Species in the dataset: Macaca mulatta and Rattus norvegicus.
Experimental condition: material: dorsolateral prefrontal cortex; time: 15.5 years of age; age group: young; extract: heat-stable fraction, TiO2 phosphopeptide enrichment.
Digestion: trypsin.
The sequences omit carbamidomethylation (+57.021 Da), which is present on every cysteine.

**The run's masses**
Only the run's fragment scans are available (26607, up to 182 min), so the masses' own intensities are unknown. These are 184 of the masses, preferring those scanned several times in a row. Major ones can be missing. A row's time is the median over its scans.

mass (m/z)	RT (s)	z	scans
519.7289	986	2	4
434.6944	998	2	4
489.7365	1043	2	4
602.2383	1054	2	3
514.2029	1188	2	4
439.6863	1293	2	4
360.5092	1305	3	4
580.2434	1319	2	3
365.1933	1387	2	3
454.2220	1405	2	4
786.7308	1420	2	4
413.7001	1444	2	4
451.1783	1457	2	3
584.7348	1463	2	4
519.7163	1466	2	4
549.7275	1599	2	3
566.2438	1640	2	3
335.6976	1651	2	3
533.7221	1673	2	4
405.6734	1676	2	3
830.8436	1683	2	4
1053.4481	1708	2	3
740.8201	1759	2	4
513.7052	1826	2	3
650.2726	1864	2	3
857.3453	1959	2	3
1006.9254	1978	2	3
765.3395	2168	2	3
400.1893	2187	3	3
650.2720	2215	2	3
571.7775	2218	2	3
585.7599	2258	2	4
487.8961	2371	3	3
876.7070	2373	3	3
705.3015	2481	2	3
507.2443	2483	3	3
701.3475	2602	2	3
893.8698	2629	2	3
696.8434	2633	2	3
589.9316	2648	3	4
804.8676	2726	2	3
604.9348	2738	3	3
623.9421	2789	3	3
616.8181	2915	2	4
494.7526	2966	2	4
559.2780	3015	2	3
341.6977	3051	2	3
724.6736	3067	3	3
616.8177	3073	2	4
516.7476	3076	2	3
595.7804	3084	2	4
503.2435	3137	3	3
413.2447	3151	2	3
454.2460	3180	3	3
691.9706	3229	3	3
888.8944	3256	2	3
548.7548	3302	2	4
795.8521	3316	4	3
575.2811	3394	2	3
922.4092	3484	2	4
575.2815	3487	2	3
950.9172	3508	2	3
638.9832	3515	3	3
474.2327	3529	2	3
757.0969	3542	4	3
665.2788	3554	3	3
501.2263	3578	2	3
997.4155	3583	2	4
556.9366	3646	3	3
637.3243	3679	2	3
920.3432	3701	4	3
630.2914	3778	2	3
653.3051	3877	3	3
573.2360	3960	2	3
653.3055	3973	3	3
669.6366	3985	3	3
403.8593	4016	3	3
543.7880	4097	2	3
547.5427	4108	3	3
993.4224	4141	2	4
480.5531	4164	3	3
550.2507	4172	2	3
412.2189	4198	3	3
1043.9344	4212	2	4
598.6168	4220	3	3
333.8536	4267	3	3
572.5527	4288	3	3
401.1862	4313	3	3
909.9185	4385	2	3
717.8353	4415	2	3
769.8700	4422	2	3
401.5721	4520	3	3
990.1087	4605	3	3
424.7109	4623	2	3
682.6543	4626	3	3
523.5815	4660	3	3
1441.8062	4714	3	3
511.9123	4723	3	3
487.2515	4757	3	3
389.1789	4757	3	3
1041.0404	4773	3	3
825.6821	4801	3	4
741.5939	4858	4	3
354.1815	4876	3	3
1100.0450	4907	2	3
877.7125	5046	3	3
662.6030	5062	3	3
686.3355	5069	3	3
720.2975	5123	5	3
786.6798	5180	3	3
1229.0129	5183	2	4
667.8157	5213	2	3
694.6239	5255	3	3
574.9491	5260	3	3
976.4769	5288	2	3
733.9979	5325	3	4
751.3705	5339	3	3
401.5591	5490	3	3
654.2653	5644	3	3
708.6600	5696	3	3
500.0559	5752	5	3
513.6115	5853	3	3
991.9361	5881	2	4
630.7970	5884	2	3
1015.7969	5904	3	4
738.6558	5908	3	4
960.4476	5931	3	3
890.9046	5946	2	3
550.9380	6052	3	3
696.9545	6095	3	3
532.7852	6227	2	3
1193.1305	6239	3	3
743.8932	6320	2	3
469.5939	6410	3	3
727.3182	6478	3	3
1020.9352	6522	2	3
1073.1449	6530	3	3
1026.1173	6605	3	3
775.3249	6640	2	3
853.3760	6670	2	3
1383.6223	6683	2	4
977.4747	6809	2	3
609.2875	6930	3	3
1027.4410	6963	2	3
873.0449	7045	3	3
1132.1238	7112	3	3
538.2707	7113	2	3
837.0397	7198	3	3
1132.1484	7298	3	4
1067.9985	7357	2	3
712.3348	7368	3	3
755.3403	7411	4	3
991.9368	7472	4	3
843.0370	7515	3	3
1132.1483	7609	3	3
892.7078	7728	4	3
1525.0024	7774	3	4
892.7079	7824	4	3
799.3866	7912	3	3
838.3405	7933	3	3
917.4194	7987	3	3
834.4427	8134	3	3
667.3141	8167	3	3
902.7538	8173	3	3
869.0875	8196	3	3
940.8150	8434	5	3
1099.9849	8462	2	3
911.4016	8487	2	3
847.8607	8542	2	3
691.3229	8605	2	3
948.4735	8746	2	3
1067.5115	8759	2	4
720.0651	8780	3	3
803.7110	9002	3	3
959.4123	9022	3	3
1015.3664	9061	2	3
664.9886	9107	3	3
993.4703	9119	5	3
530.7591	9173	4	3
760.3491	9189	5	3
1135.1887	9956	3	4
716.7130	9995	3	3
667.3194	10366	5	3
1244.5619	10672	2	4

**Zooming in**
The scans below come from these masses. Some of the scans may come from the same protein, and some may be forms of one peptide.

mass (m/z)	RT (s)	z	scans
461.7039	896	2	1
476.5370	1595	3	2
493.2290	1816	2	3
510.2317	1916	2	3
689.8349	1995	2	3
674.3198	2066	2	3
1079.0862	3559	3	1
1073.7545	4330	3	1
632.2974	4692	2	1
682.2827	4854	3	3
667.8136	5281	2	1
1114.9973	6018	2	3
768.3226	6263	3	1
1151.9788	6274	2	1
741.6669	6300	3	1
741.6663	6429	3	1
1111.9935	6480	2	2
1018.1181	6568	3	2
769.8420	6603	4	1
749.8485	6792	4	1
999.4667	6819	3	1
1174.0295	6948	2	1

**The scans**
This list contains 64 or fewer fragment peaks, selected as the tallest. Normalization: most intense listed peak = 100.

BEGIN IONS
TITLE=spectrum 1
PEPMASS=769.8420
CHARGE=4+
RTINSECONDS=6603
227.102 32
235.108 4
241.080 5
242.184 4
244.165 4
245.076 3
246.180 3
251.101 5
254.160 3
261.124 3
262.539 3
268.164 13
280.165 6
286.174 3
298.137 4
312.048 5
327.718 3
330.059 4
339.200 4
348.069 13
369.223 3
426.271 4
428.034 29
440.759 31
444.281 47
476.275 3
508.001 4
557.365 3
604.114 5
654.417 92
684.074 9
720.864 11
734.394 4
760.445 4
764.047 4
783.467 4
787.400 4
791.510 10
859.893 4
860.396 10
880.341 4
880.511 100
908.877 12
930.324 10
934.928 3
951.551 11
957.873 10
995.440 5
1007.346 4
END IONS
Explained peaks: 880.511 -> y8; 654.417 -> y6; 444.281 -> y4; 227.102 -> int PE; 440.759 -> y8(2+); 268.164 -> int PGL; 951.551 -> y9; 957.873 -> b17-98(2+); 426.271 -> y4-18; 242.184 -> int LK; 783.467 -> y7; 298.137 -> int APE; 339.200 -> int PGLA; 246.180 -> y2; 286.174 -> a3; 476.275 -> y9(2+); 557.365 -> y5; 245.076 -> int DE
Sequence: AELKKGS(ph)S(ph)EES(ph)LDEDPGLAPEPLPTVK
Conf.: 0.60

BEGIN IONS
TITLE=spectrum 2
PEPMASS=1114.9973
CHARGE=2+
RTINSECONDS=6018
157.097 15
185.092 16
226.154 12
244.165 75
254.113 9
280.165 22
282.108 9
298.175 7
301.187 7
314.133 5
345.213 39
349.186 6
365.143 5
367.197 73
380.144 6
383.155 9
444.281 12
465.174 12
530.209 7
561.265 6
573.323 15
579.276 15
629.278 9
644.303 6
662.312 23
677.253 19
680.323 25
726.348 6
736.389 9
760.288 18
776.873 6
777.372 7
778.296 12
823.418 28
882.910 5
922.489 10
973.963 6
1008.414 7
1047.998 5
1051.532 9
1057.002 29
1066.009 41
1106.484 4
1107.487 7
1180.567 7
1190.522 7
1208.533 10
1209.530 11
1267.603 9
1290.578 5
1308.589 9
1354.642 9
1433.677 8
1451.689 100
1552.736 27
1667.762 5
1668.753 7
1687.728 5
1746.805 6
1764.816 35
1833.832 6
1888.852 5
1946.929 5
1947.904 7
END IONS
Explained peaks: 1451.689 -> y13; 244.165 -> y2; 367.197 -> b4-98; 1066.009 -> prec-98(2+); 345.213 -> y3; 1764.816 -> y16; 823.418 -> y7; 1552.736 -> y14; 680.323 -> b7-98; 280.165 -> b3-18; 677.253 -> b6; 760.288 -> b7-18; 185.092 -> b2; 573.323 -> y5; 157.097 -> a2; 579.276 -> b6-98; 226.154 -> y2-18; 778.296 -> b7; 465.174 -> b4; 444.281 -> y4; 1209.530 -> b12-98; 922.489 -> y8; 1051.532 -> y9; 736.389 -> y6; 629.278 -> int PSSEEV; 1354.642 -> y12; 1308.589 -> b13-98; 1267.603 -> y11; 1433.677 -> y13-18; 298.175 -> b3; 1668.753 -> y15 M+1; 1180.567 -> y10; 530.209 -> int PSSEE; 777.372 -> b8-98; 726.348 -> y13(2+); 1746.805 -> y16-18; 380.144 -> int SYE; 1833.832 -> y17-98; 776.873 -> y14(2+); 973.963 -> y18-98(2+); 1946.929 -> y18-98; 314.133 -> int PDT; 1667.762 -> y15; 882.910 -> y16(2+); 1687.728 -> b16-98; 1106.484 -> prec-17(2+)
Sequence: SPLS(ph)PDTPSSEEVSYEVTPK
Conf.: 0.99

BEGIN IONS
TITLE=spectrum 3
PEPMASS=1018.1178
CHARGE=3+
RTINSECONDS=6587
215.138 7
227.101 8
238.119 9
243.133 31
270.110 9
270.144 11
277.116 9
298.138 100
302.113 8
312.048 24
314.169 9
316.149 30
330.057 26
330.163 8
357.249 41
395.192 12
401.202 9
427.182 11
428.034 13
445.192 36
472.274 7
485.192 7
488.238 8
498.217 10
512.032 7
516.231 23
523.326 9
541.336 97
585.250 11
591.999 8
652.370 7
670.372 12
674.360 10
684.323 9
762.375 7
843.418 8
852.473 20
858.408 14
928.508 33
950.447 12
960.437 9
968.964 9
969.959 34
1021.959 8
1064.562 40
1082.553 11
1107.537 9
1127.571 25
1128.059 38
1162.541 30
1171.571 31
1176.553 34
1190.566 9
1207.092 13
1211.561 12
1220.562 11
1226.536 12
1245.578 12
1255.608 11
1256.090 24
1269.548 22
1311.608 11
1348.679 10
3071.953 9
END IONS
Explained peaks: 298.138 -> b3-18; 541.336 -> y5; 357.249 -> y3; 1064.562 -> y10-98; 445.192 -> b4; 1176.553 -> y21-98(2+); 243.133 -> int LE; 316.149 -> b3; 1162.541 -> y10; 516.231 -> b5; 852.473 -> y8-98; 1245.578 -> y11-98; 950.447 -> y8; 670.372 -> y6; 427.182 -> b4-18; 1255.608 -> y23-98(2+); 585.250 -> b6-18; 498.217 -> b5-18; 314.169 -> int LEA; 523.326 -> y5-18; 401.202 -> int SLEA; 1021.959 -> y18-98(2+); 227.101 -> int EP; 330.163 -> int SLE; 652.370 -> y6-18; 215.138 -> int LE-28
Sequence: DSLEASPVLEDNSSHKT(ph)PDS(ph)LEPSPLK
Conf.: 0.85

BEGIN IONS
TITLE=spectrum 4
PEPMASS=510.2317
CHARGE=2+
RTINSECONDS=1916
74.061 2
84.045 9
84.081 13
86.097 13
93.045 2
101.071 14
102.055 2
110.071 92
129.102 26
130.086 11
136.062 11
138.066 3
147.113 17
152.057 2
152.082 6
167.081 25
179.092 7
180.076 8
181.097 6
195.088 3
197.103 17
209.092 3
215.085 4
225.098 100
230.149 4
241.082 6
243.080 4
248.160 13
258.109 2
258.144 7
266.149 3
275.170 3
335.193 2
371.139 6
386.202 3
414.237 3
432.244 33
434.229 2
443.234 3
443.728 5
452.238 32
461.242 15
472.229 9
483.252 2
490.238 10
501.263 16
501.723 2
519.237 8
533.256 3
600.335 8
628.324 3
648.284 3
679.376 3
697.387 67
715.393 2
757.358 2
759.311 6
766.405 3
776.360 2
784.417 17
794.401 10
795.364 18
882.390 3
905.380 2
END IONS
Explained peaks: 225.098 -> b2; 110.071 -> imm H; 697.387 -> y7-98; 432.244 -> y4; 129.102 -> y1-18; 795.364 -> y7; 147.113 -> y1; 784.417 -> y8-98; 197.103 -> a2; 501.263 -> y5-98; 461.242 -> prec-98(2+); 84.081 -> imm K-17; 248.160 -> y2; 130.086 -> y1-17; 490.238 -> b5-98; 600.335 -> y6-98; 230.149 -> y2-18; 414.237 -> y4-18; 882.390 -> y8; 501.723 -> prec-17(2+); 335.193 -> y3; 74.061 -> imm T
Sequence: HSPVS(ph)PSTK
Conf.: 0.99

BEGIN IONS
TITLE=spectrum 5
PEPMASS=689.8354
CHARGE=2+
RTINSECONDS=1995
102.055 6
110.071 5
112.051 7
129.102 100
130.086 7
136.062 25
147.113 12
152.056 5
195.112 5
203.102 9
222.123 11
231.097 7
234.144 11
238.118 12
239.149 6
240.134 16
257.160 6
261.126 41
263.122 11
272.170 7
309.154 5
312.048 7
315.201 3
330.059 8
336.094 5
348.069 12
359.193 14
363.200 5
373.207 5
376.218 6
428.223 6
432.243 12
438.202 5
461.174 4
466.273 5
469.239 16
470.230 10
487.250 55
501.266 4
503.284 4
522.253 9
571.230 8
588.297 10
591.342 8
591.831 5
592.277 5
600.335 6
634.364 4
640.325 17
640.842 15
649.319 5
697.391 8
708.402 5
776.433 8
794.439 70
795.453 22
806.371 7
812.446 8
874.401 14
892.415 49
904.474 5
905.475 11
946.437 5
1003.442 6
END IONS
Explained peaks: 129.102 -> y1-18; 794.439 -> y8-98; 487.250 -> b4; 892.415 -> y8; 469.239 -> b4-18; 640.842 -> prec-98(2+); 874.401 -> y8-18; 359.193 -> b3; 432.243 -> y4; 147.113 -> y1; 234.144 -> y2; 203.102 -> a2; 697.391 -> y7-98; 231.097 -> b2; 130.086 -> y1-17; 1003.442 -> y9-17; 102.055 -> imm E; 600.335 -> y6-98; 257.160 -> int KQ; 195.112 -> int PP; 438.202 -> y8-17(2+); 501.266 -> y5-98
Sequence: TEKQPPVS(ph)PTSK
Conf.: 0.98

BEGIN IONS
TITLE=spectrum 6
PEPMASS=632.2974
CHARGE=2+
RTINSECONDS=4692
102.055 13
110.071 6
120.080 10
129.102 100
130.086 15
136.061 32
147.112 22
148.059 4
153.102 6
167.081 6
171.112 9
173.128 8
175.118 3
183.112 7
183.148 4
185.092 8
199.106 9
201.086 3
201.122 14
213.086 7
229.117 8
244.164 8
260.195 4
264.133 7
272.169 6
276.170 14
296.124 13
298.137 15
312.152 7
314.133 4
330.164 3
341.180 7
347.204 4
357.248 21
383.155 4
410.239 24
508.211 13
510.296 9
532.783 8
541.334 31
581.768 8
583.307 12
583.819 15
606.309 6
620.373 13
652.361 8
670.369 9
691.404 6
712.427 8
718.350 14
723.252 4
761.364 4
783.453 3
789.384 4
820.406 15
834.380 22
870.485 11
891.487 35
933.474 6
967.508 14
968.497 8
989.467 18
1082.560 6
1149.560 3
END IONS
Relative to scan 3, the neutral mass is about 1788.75 Da lighter. Shared peaks include that scan's y3, y5 and y6.
Explained peaks: 129.102 -> y1-18; 541.334 -> y5; 147.112 -> y1; 357.248 -> y3; 130.086 -> y1-17; 967.508 -> y9-98; 102.055 -> imm E; 296.124 -> b3-18; 583.307 -> prec-98(2+); 199.106 -> b2; 171.112 -> a2; 670.369 -> y6; 581.768 -> y10(2+); 652.361 -> y6-18; 532.783 -> y10-98(2+); 723.252 -> b6; 383.155 -> b4-98; 260.195 -> y2; 314.133 -> b3; 783.453 -> y7
Sequence: TPDS(ph)LEPSPLK
Conf.: 0.95

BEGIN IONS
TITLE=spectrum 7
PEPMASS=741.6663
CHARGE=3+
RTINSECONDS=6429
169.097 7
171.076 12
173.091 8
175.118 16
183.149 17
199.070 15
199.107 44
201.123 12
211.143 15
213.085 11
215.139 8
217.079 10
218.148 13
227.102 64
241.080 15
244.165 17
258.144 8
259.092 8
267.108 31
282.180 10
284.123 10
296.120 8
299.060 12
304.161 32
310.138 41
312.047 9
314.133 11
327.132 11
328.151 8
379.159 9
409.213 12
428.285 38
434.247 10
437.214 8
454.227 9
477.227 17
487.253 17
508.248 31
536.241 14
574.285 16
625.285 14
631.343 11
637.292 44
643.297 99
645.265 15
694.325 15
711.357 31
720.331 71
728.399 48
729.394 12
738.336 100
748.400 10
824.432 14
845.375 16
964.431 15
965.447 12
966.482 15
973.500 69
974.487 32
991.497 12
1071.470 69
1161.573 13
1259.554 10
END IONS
Explained peaks: 738.336 -> b7; 720.331 -> b7-18; 1071.470 -> y9; 973.500 -> y9-98; 637.292 -> b6; 310.138 -> int ETP-18; 508.248 -> b5; 267.108 -> b2; 487.253 -> y9-98(2+); 244.165 -> y2; 845.375 -> y7; 645.265 -> y5; 964.431 -> b9; 536.241 -> y9(2+); 625.285 -> b12(2+); 1161.573 -> y11-98; 314.133 -> y5-18(2+); 1259.554 -> y11; 328.151 -> int ETP; 437.214 -> b4
Sequence: HEGLAETPETSPESLSFS(ph)PK
Conf.: 0.75
Alternative assignments: HEGLAETPETSPESLS(ph)FSPK - 0.25
Localization is not certain.

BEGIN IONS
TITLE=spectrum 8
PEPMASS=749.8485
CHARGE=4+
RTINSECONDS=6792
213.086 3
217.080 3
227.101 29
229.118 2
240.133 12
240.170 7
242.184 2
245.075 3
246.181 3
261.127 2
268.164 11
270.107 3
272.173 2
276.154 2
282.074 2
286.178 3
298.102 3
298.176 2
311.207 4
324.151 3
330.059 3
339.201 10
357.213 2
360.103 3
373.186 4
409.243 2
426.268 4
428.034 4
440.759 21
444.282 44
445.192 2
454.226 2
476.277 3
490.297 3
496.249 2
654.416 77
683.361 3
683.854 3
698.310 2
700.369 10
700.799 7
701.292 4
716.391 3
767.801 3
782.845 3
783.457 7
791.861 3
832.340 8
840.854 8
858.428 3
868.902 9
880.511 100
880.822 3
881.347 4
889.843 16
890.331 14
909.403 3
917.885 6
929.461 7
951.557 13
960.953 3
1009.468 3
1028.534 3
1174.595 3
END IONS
Explained peaks: 880.511 -> y8; 654.416 -> y6; 444.282 -> y4; 227.101 -> int PE; 440.759 -> y8(2+); 889.843 -> b15(2+); 951.557 -> y9; 268.164 -> int PGL; 339.201 -> int PGLA; 832.340 -> b14(2+); 840.854 -> b15-98(2+); 929.461 -> y17(2+); 783.457 -> y7; 917.885 -> b17-98(2+); 426.268 -> y4-18; 701.292 -> b12-18(2+); 270.107 -> int DPG; 246.181 -> y2; 360.103 -> int DED; 245.075 -> int DE; 767.801 -> b13(2+); 217.080 -> int SE; 476.277 -> y9(2+); 880.822 -> b15-18(2+); 213.086 -> int DP; 286.178 -> a3; 229.118 -> int LD; 298.176 -> int PTV; 242.184 -> int LK; 409.243 -> int PLPT
Sequence: AELKKGS(ph)SEES(ph)LDEDPGLAPEPLPTVK
Conf.: 0.40
Alternative assignments: AELKKGSS(ph)EES(ph)LDEDPGLAPEPLPTVK - 0.35; AELKKGS(ph)S(ph)EESLDEDPGLAPEPLPTVK - 0.15
Localization is not certain.

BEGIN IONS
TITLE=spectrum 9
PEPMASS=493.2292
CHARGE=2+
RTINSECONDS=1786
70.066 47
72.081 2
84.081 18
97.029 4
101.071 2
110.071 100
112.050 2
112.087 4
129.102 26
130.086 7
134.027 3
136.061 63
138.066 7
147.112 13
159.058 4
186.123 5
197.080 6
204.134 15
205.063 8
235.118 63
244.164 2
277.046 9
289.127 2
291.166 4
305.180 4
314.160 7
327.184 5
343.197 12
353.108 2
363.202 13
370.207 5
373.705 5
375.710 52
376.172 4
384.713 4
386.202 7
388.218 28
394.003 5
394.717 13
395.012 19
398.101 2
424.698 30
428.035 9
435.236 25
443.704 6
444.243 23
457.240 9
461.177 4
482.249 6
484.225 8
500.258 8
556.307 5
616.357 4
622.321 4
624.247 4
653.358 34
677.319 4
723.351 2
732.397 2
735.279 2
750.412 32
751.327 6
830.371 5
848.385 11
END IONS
Explained peaks: 110.071 -> imm H; 235.118 -> b2; 375.710 -> y8-98(2+); 70.066 -> imm P; 653.358 -> y7-98; 750.412 -> y8-98; 424.698 -> y8(2+); 388.218 -> y4; 129.102 -> y1-18; 444.243 -> prec-98(2+); 84.081 -> imm K-17; 204.134 -> y2; 147.112 -> y1; 848.385 -> y8; 457.240 -> y5-98; 484.225 -> prec-18(2+); 500.258 -> b5-98; 314.160 -> b3-18; 130.086 -> y1-17; 830.371 -> y8-18; 370.207 -> y4-18; 556.307 -> y6-98; 186.123 -> y2-18; 327.184 -> y7-98(2+); 461.177 -> int PPVS(ph); 291.166 -> y3; 376.172 -> y7(2+); 72.081 -> imm V
Sequence: HPPVS(ph)PSGK
Conf.: 0.99

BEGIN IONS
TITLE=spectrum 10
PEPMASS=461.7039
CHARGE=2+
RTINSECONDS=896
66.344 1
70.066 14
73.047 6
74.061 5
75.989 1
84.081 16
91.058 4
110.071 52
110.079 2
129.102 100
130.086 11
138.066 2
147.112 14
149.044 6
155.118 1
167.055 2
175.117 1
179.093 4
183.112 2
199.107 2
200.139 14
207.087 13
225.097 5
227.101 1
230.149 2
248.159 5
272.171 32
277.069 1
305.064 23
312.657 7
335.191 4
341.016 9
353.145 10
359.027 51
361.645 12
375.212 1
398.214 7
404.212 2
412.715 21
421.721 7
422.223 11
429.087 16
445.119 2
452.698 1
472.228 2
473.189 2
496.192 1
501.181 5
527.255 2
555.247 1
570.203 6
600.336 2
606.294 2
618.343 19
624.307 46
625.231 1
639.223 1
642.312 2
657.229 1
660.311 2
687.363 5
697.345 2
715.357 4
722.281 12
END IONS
Explained peaks: 129.102 -> y1-18; 110.071 -> imm H; 305.064 -> b2; 412.715 -> prec-98(2+); 618.343 -> y6; 84.081 -> imm K-17; 70.066 -> imm P; 147.112 -> y1; 207.087 -> b2-98; 422.223 -> y4; 130.086 -> y1-17; 570.203 -> b5-18; 687.363 -> y7-98; 248.159 -> y2; 74.061 -> imm T; 501.181 -> b4; 335.191 -> y3; 600.336 -> y6-18; 404.212 -> y4-18; 230.149 -> y2-18; 473.189 -> a4; 452.698 -> prec-18(2+); 277.069 -> a2
Sequence: HS(ph)PVSSTK
Conf.: 0.99

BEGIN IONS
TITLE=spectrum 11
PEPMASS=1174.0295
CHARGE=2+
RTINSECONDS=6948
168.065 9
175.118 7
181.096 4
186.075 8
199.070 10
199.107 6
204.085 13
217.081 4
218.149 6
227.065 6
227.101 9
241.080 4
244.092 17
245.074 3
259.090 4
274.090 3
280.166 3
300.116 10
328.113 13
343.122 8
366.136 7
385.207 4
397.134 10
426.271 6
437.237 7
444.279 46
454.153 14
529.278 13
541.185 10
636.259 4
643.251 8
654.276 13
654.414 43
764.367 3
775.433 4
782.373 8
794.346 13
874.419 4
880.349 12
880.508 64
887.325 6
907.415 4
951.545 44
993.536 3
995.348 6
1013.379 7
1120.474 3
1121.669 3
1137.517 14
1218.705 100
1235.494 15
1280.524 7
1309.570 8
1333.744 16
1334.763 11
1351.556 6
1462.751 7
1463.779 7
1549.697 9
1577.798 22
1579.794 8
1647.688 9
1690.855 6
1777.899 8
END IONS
Explained peaks: 1218.705 -> y12; 880.508 -> y8; 444.279 -> y4; 951.545 -> y9; 654.414 -> y6; 1577.798 -> y15; 1333.744 -> y13; 199.070 -> int ES-18; 227.101 -> int PE; 1777.899 -> y17; 343.122 -> b4-98; 437.237 -> int PEPL; 1462.751 -> y14; 199.107 -> int PT; 227.065 -> int DE-18; 426.271 -> y4-18; 241.080 -> int EE-18; 181.096 -> int PT-18; 217.081 -> int ES; 259.090 -> int EE; 245.074 -> int DE
Sequence: GSS(ph)EESLDEDPGLAPEPLPTVK
Conf.: 0.65
Alternative assignments: GS(ph)SEESLDEDPGLAPEPLPTVK - 0.20; GSSEES(ph)LDEDPGLAPEPLPTVK - 0.15
Localization is not certain.

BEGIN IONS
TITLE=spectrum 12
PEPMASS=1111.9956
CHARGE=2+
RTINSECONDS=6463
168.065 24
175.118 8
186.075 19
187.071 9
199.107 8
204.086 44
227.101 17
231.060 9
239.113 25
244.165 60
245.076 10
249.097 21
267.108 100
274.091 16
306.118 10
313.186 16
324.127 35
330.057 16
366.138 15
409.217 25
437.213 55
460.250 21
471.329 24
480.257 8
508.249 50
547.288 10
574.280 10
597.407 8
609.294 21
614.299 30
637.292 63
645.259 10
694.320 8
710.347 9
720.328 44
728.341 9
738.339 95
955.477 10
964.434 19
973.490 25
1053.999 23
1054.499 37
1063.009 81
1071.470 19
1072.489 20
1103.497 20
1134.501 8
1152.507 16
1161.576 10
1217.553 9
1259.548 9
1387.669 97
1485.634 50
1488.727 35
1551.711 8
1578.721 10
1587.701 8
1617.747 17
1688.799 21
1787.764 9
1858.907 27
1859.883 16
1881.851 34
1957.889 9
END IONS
Explained peaks: 267.108 -> b2; 1387.669 -> y13-98; 738.339 -> b7; 1063.009 -> prec-98(2+); 637.292 -> b6; 244.165 -> y2; 437.213 -> b4; 508.249 -> b5; 1485.634 -> y13; 720.328 -> b7-18; 324.127 -> b3; 1488.727 -> y14-98; 1881.851 -> b18-98; 1858.907 -> y18-98; 409.217 -> a4; 239.113 -> a2; 973.490 -> y9-98; 249.097 -> b2-18; 460.250 -> y4-98; 609.294 -> a6; 1688.799 -> y16-98; 1071.470 -> y9; 964.434 -> b9; 1617.747 -> y15-98; 227.101 -> int PE; 1152.507 -> b11; 313.186 -> y3-98; 1578.721 -> b15; 1161.576 -> y11-98; 306.118 -> b3-18; 547.288 -> y5-98; 645.259 -> y5; 1259.548 -> y11; 710.347 -> a7; 187.071 -> int EG; 199.107 -> int TP; 480.257 -> a5; 1134.501 -> b11-18
Sequence: HEGLAETPETSPESLSFS(ph)PK
Conf.: 0.99

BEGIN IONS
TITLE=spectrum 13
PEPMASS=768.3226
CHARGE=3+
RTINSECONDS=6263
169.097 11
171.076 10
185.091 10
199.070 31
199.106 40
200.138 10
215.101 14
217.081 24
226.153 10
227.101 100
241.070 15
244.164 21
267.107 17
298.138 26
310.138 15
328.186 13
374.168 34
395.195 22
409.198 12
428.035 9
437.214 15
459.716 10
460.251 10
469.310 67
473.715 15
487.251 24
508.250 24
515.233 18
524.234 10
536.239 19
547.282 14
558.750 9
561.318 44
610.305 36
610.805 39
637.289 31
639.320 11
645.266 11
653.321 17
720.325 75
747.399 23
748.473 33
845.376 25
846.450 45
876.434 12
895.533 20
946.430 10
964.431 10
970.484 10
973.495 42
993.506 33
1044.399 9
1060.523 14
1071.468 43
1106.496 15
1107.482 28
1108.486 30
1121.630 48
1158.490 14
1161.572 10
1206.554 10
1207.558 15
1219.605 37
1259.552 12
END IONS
Relative to scan 12, the neutral mass is about 79.97 Da heavier. Recurring here: that scan's b2, b4, b5, b6, y2, y5, y9 and y11. Moved by the same mass: that scan's b9 to 1044.399.
Explained peaks: 720.325 -> b7-98; 1071.468 -> y9; 973.495 -> y9-98; 637.289 -> b6; 845.376 -> y7; 508.250 -> b5; 487.251 -> y9-98(2+); 747.399 -> y7-98; 244.164 -> y2; 536.239 -> y9(2+); 267.107 -> b2; 310.138 -> b6-18(2+); 473.715 -> b9-98(2+); 437.214 -> b4; 1158.490 -> y10; 547.282 -> y5-98; 1060.523 -> y10-98; 1259.552 -> y11; 876.434 -> y8-98; 409.198 -> b8-98(2+); 645.266 -> y5; 226.153 -> y2-18; 1161.572 -> y11-98; 524.234 -> b10-98(2+); 946.430 -> b9-98; 460.251 -> y4-98; 1044.399 -> b9
Sequence: HEGLAET(ph)PETSPESLSFS(ph)PK
Conf.: 0.90
Alternative assignments: HEGLAET(ph)PETSPESLS(ph)FSPK - 0.05
Localization is not certain.

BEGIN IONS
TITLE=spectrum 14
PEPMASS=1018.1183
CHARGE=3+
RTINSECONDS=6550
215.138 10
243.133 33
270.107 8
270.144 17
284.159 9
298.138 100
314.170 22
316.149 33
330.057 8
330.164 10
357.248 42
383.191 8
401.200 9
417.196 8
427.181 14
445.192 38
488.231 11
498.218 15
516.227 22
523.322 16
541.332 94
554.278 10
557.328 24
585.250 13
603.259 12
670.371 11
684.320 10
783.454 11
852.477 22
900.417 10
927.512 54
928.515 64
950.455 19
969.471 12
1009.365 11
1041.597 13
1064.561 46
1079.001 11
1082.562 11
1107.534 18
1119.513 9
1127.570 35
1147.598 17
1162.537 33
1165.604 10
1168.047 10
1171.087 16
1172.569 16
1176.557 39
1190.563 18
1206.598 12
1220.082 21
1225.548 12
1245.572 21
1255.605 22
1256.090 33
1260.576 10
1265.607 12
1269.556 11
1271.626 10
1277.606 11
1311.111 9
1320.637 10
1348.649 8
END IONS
Explained peaks: 298.138 -> b3-18; 541.332 -> y5; 1064.561 -> y10-98; 357.248 -> y3; 1176.557 -> y21-98(2+); 445.192 -> b4; 243.133 -> int LE; 316.149 -> b3; 1162.537 -> y10; 852.477 -> y8-98; 314.170 -> int LEA; 516.227 -> b5; 1245.572 -> y11-98; 950.455 -> y8; 523.322 -> y5-18; 498.218 -> b5-18; 427.181 -> b4-18; 585.250 -> b6-18; 603.259 -> b6; 1225.548 -> y21(2+); 670.371 -> y6; 488.231 -> a5; 783.454 -> y7; 330.164 -> int SLE; 554.278 -> int PVLED; 215.138 -> int LE-28; 284.159 -> int SPV; 401.200 -> int SLEA; 417.196 -> a4
Sequence: DSLEASPVLEDNSSHKT(ph)PDS(ph)LEPSPLK
Conf.: 0.45
Alternative assignments: DSLEASPVLEDNSS(ph)HKTPDS(ph)LEPSPLK - 0.25; DSLEASPVLEDNS(ph)SHKTPDS(ph)LEPSPLK - 0.20
Localization is not certain.

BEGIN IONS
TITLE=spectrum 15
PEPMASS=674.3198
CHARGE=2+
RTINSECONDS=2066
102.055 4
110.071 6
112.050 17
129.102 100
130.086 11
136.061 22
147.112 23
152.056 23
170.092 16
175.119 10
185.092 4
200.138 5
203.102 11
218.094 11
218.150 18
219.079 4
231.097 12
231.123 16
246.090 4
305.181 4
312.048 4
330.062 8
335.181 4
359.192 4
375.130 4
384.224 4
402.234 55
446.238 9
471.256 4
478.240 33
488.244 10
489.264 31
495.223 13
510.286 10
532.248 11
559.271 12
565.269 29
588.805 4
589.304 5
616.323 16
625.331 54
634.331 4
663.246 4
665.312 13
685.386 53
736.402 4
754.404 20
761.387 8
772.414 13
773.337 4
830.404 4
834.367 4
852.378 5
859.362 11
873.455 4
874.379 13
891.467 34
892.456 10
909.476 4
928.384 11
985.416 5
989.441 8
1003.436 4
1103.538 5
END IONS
Explained peaks: 129.102 -> y1-18; 402.234 -> y4; 625.331 -> prec-98(2+); 685.386 -> y7; 891.467 -> y9-98; 478.240 -> b4-18; 489.264 -> y5; 565.269 -> b5-98; 147.112 -> y1; 754.404 -> y8-98; 218.150 -> y2; 495.223 -> y9(2+); 665.312 -> prec-18(2+); 559.271 -> y10(2+); 231.097 -> b2; 130.086 -> y1-17; 203.102 -> a2; 928.384 -> b8-18; 859.362 -> b7; 510.286 -> y10-98(2+); 446.238 -> y9-98(2+); 761.387 -> b7-98; 989.441 -> y9; 110.071 -> imm H; 200.138 -> y2-18; 852.378 -> y8; 1103.538 -> b11-98; 305.181 -> y3; 384.224 -> y4-18; 359.192 -> b3; 663.246 -> b5; 471.256 -> y5-18; 185.092 -> int SP; 834.367 -> y8-18; 102.055 -> imm E
Sequence: TEKHS(ph)PVSPSAK
Conf.: 0.99

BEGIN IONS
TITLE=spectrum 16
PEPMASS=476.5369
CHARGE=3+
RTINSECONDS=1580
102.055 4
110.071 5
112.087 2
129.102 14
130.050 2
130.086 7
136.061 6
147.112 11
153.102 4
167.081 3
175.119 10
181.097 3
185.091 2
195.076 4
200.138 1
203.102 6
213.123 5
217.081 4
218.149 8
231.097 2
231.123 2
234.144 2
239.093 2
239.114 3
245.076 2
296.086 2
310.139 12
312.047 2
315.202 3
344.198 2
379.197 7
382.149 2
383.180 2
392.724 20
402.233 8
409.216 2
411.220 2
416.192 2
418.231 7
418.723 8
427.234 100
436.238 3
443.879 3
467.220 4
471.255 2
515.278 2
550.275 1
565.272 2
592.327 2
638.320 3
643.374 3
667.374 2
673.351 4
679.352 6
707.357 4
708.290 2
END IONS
Compared with scan 15, this peptide measures about 79.96 Da heavier. The peaks in common include scan 15's b2, y1, y2 and y4.
Explained peaks: 129.102 -> y1-18; 147.112 -> y1; 402.233 -> y4; 218.149 -> y2; 130.086 -> y1-17; 203.102 -> a2; 110.071 -> imm H; 102.055 -> imm E; 443.879 -> prec-98(3+); 231.097 -> b2; 667.374 -> y7-98; 383.180 -> y7(2+); 565.272 -> b5-98; 471.255 -> y5-98; 200.138 -> y2-18
Sequence: TEKHS(ph)PVS(ph)PSAK
Conf.: 0.98

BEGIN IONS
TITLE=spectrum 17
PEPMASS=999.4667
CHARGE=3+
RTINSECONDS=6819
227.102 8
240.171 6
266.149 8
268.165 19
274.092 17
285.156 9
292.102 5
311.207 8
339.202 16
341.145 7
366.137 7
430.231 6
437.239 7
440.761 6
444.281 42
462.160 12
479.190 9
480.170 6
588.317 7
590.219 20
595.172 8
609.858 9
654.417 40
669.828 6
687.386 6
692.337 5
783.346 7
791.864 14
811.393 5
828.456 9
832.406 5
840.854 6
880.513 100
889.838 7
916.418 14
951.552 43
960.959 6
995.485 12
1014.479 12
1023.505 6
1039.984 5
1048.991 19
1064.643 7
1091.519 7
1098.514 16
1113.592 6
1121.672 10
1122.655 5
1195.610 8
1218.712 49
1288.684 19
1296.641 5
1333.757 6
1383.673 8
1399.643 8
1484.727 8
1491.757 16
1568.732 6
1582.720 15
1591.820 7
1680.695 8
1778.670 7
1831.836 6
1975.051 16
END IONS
Explained peaks: 880.513 -> y8; 1218.712 -> y12; 951.552 -> y9; 444.281 -> y4; 654.417 -> y6; 268.165 -> int PGL; 339.202 -> int PGLA; 609.858 -> y12(2+); 227.102 -> int PE; 1680.695 -> b15-98; 783.346 -> b14-98(2+); 889.838 -> b15(2+); 437.239 -> int PEPL; 1778.670 -> b15; 1064.643 -> y10; 840.854 -> b15-98(2+); 440.761 -> y8(2+)
Sequence: AELKKGS(ph)SEES(ph)LDEDPGLAPEPLPTVK
Conf.: 0.35
Alternative assignments: AELKKGSS(ph)EES(ph)LDEDPGLAPEPLPTVK - 0.30; AELKKGS(ph)S(ph)EESLDEDPGLAPEPLPTVK - 0.25
Localization is not certain.

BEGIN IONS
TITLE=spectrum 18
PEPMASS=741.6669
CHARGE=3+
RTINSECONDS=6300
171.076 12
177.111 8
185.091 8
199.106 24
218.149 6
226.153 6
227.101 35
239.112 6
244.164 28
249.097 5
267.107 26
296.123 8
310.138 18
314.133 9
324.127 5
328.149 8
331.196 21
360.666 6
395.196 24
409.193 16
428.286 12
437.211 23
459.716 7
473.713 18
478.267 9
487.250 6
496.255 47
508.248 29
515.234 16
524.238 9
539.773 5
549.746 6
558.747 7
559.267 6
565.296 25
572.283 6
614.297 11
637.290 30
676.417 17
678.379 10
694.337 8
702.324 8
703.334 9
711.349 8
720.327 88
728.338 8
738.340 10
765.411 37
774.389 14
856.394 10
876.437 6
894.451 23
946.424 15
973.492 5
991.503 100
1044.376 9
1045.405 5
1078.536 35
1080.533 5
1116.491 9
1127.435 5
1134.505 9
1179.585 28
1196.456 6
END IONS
Same neutral mass as scan 12, in a different charge state, but 3 min earlier. A modification may sit on another residue here, which would move the fragments between the two sites. Recurring here: that scan's b2, b3, b4, b5, b6 and y2.
Explained peaks: 991.503 -> y9; 720.327 -> b7-98; 496.255 -> y9(2+); 765.411 -> y7; 227.101 -> int PE; 1078.536 -> y10; 637.290 -> b6; 508.248 -> b5; 1179.585 -> y11; 244.164 -> y2; 267.107 -> b2; 565.296 -> y5; 199.106 -> int PE-28; 437.211 -> b4; 894.451 -> y8; 331.196 -> y3; 310.138 -> int PET-18; 473.713 -> b9-98(2+); 409.193 -> b8-98(2+); 946.424 -> b9-98; 678.379 -> y6; 1134.505 -> b11-98; 524.238 -> b10-98(2+); 314.133 -> int SPE; 478.267 -> y4; 694.337 -> y13-18(2+); 328.149 -> int PET; 296.123 -> int SPE-18; 185.091 -> int SP; 876.437 -> y8-18; 487.250 -> y9-18(2+); 239.112 -> a2; 360.666 -> b7-98(2+); 226.153 -> y2-18; 249.097 -> b2-18; 973.492 -> y9-18; 324.127 -> b3; 539.773 -> y10(2+); 1127.435 -> b10-18
Sequence: HEGLAET(ph)PETSPESLSFSPK
Conf.: 0.99

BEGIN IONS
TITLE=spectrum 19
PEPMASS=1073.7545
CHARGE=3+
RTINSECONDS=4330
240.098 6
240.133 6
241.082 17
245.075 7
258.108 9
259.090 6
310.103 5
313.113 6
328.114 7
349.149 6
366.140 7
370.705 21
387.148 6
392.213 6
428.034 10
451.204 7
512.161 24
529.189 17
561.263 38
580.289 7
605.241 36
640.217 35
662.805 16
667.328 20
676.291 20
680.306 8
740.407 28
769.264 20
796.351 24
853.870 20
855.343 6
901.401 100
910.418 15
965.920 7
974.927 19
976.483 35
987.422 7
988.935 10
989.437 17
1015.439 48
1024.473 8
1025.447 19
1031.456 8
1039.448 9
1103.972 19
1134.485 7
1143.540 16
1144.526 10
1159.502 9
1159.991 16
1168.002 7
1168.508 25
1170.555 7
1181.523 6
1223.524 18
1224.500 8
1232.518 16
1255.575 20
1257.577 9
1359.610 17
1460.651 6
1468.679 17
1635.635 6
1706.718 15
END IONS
Explained peaks: 901.401 -> y7; 1015.439 -> y8; 561.263 -> y4; 796.351 -> y13(2+); 676.291 -> y5; 853.870 -> y14(2+); 974.927 -> y16(2+); 1103.972 -> y18(2+); 1223.524 -> y20-18(2+); 241.082 -> int EE-18; 1359.610 -> y11; 1143.540 -> y9; 1232.518 -> y20(2+); 1706.718 -> y14; 910.418 -> y15(2+); 1159.502 -> y19-17(2+); 1039.448 -> y17(2+); 258.108 -> int QE; 680.306 -> y11(2+); 451.204 -> y7(2+); 1168.002 -> y19(2+); 328.114 -> b3-18; 245.075 -> int DE; 965.920 -> y16-18(2+); 1460.651 -> y12; 259.090 -> int EE; 387.148 -> int EQE; 240.098 -> int QE-18
Sequence: ESES(ph)DQEQEEEIDMTSEKNPQDEQER
Conf.: 0.50
Alternative assignments: ES(ph)ESDQEQEEEIDMTSEKNPQDEQER - 0.45
Localization is not certain.

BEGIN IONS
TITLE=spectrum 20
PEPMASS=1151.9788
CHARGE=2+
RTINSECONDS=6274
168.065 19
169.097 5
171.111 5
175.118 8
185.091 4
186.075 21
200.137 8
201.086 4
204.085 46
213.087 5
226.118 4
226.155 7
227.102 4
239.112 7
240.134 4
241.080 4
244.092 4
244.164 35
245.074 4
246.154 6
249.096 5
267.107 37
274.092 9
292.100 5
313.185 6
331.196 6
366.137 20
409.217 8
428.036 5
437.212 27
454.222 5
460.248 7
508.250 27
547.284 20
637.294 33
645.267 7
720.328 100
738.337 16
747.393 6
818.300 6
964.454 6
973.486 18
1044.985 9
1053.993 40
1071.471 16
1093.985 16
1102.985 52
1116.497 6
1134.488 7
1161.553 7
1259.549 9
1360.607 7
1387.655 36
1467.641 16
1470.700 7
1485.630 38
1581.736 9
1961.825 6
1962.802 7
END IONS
The same neutral mass as scan 13, at another charge and at about the same time. Shared peaks include that scan's b2, b4, b5, b6, y2, y5, y9 and y11.
Explained peaks: 720.328 -> b7-98; 1102.985 -> prec-98(2+); 1485.630 -> y13; 267.107 -> b2; 1387.655 -> y13-98; 244.164 -> y2; 637.294 -> b6; 437.212 -> b4; 508.250 -> b5; 547.284 -> y5-98; 973.486 -> y9-98; 1467.641 -> y13-18; 1071.471 -> y9; 1259.549 -> y11; 409.217 -> a4; 1134.488 -> b11-98; 645.267 -> y5; 239.112 -> a2; 1360.607 -> b13-98; 460.248 -> y4-98; 226.155 -> y2-18; 1962.802 -> y17-17; 818.300 -> b7; 313.185 -> y3-98; 1961.825 -> b18-98; 747.393 -> y7-98; 171.111 -> int GL; 249.096 -> b2-18; 227.102 -> int PE; 201.086 -> int AE; 185.091 -> int SP
Sequence: HEGLAET(ph)PETSPESLSFS(ph)PK
Conf.: 0.70
Alternative assignments: HEGLAET(ph)PETSPESLS(ph)FSPK - 0.15; HEGLAETPETS(ph)PESLSFS(ph)PK - 0.05
Localization is not certain.

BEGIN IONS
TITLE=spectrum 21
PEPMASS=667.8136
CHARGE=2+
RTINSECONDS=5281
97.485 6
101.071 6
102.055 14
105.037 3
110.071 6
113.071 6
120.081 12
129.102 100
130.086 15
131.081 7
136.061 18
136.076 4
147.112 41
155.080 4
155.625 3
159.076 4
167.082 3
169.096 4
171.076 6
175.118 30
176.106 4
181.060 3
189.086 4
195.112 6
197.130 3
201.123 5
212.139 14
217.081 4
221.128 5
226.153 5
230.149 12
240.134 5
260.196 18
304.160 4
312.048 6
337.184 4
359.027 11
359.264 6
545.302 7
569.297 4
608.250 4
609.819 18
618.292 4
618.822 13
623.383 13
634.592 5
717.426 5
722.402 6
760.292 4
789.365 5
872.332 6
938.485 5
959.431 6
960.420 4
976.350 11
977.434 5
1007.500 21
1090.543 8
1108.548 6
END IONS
Explained peaks: 129.102 -> y1-18; 147.112 -> y1; 1007.500 -> y9-98; 260.196 -> y2; 130.086 -> y1-17; 102.055 -> imm E; 212.139 -> b2-18; 618.822 -> prec-98(2+); 230.149 -> b2; 120.081 -> imm F; 976.350 -> b8; 1090.543 -> b10-98; 1108.548 -> y10-98; 722.402 -> y6; 359.264 -> y3; 938.485 -> y8; 760.292 -> b6
Sequence: KTS(ph)TDFSEVIK
Conf.: 0.90
Alternative assignments: KTST(ph)DFSEVIK - 0.05
Localization is not certain.

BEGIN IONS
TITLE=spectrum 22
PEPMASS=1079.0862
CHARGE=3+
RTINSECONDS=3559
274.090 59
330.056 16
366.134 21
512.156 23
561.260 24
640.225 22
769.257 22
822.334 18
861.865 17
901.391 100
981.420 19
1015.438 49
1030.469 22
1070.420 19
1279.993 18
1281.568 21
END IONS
Explained peaks: 901.391 -> y7; 1015.438 -> y8; 561.260 -> y4; 861.865 -> y14(2+)
Sequence: ESES(ph)DQEQEEEIDM(ox)TSEKNPQDEQER
Conf.: 0.30
Alternative assignments: ES(ph)ESDQEQEEEIDM(ox)TSEKNPQDEQER - 0.25
Localization is not certain.

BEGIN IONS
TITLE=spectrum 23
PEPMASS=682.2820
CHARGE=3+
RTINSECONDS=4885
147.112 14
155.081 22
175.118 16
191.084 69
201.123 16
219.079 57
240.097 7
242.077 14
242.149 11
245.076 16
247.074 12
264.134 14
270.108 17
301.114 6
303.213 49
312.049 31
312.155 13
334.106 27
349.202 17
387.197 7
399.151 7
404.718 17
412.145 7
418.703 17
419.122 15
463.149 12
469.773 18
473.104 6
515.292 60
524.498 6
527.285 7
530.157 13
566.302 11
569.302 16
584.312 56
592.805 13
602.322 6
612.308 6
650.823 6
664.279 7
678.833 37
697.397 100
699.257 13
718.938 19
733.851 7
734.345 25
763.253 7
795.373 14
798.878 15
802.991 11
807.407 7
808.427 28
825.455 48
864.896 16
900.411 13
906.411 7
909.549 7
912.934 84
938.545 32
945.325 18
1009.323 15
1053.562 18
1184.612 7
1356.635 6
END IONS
Explained peaks: 697.397 -> y6-98; 191.084 -> a2; 515.292 -> y4; 219.079 -> b2; 584.312 -> y5-98; 303.213 -> y2; 825.455 -> y7-98; 678.833 -> y12-98(2+); 938.545 -> y8-98; 334.106 -> b3; 155.081 -> b2-64; 469.773 -> y8-98(2+); 945.325 -> b9-64; 1053.562 -> y9-98; 270.108 -> b3-64; 349.202 -> y6-98(2+); 864.896 -> y15-98(2+); 245.076 -> int DE; 419.122 -> int GDMD; 1009.323 -> b9; 795.373 -> y6; 147.112 -> y1; 699.257 -> b7-64; 592.805 -> y10-98(2+); 900.411 -> y16-98(2+); 247.074 -> int DM; 463.149 -> b4; 242.149 -> int LQ; 906.411 -> y7-17; 1184.612 -> y10-98; 399.151 -> b4-64; 664.279 -> y5-18; 527.285 -> y9-98(2+); 763.253 -> b7; 301.114 -> int QGD
Sequence: M(ox)ADEQGDMDLQIS(ph)PDRK
Conf.: 0.99

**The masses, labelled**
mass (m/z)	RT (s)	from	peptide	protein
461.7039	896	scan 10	HS(ph)PVSSTK	ANK2
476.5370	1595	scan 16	TEKHS(ph)PVS(ph)PSAK	ANK2
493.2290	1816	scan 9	HPPVS(ph)PSGK	ANK2
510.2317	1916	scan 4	HSPVS(ph)PSTK	ANK2
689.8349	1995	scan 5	TEKQPPVS(ph)PTSK	ANK2
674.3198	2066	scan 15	TEKHS(ph)PVSPSAK	ANK2
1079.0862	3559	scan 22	ESES(ph)DQEQEEEIDM(ox)TSEKNPQDEQER (only a guess)	a variant or close relative of ANK2, if the peptide is right
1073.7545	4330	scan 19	ESES(ph)DQEQEEEIDMTSEKNPQDEQER (site uncertain)	a variant or close relative of ANK2
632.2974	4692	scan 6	TPDS(ph)LEPSPLK	ANK2
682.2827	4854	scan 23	M(ox)ADEQGDMDLQIS(ph)PDRK	ANK2
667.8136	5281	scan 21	KTS(ph)TDFSEVIK (site uncertain)	ANK2
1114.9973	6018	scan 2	SPLS(ph)PDTPSSEEVSYEVTPK	ANK2
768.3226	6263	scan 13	HEGLAET(ph)PETSPESLSFS(ph)PK (site uncertain)	ANK2
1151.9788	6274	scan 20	HEGLAET(ph)PETSPESLSFS(ph)PK (site uncertain)	ANK2
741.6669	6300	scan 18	HEGLAET(ph)PETSPESLSFSPK	ANK2
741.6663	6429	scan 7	HEGLAETPETSPESLSFS(ph)PK (site uncertain)	ANK2
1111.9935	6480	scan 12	HEGLAETPETSPESLSFS(ph)PK	ANK2
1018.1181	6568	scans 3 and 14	DSLEASPVLEDNSSHKT(ph)PDS(ph)LEPSPLK	ANK2
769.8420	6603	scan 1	AELKKGS(ph)S(ph)EES(ph)LDEDPGLAPEPLPTVK (uncertain)	ANK2, if the peptide is right
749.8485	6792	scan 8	AELKKGS(ph)SEES(ph)LDEDPGLAPEPLPTVK (site uncertain)	ANK2
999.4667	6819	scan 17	AELKKGS(ph)SEES(ph)LDEDPGLAPEPLPTVK (site uncertain)	ANK2
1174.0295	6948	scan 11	GSS(ph)EESLDEDPGLAPEPLPTVK (site uncertain)	ANK2

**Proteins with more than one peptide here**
- Scans 2, 3, 4, 5, 6, 7, 8, 9, 10, 11, 12, 13, 14, 15, 16, 17, 18, 19, 20, 21 and 23: 14 peptides of Ankyrin 2 (ANK2, F7H4E8) or of its close relatives. Scans 1 and 22 may belong here too.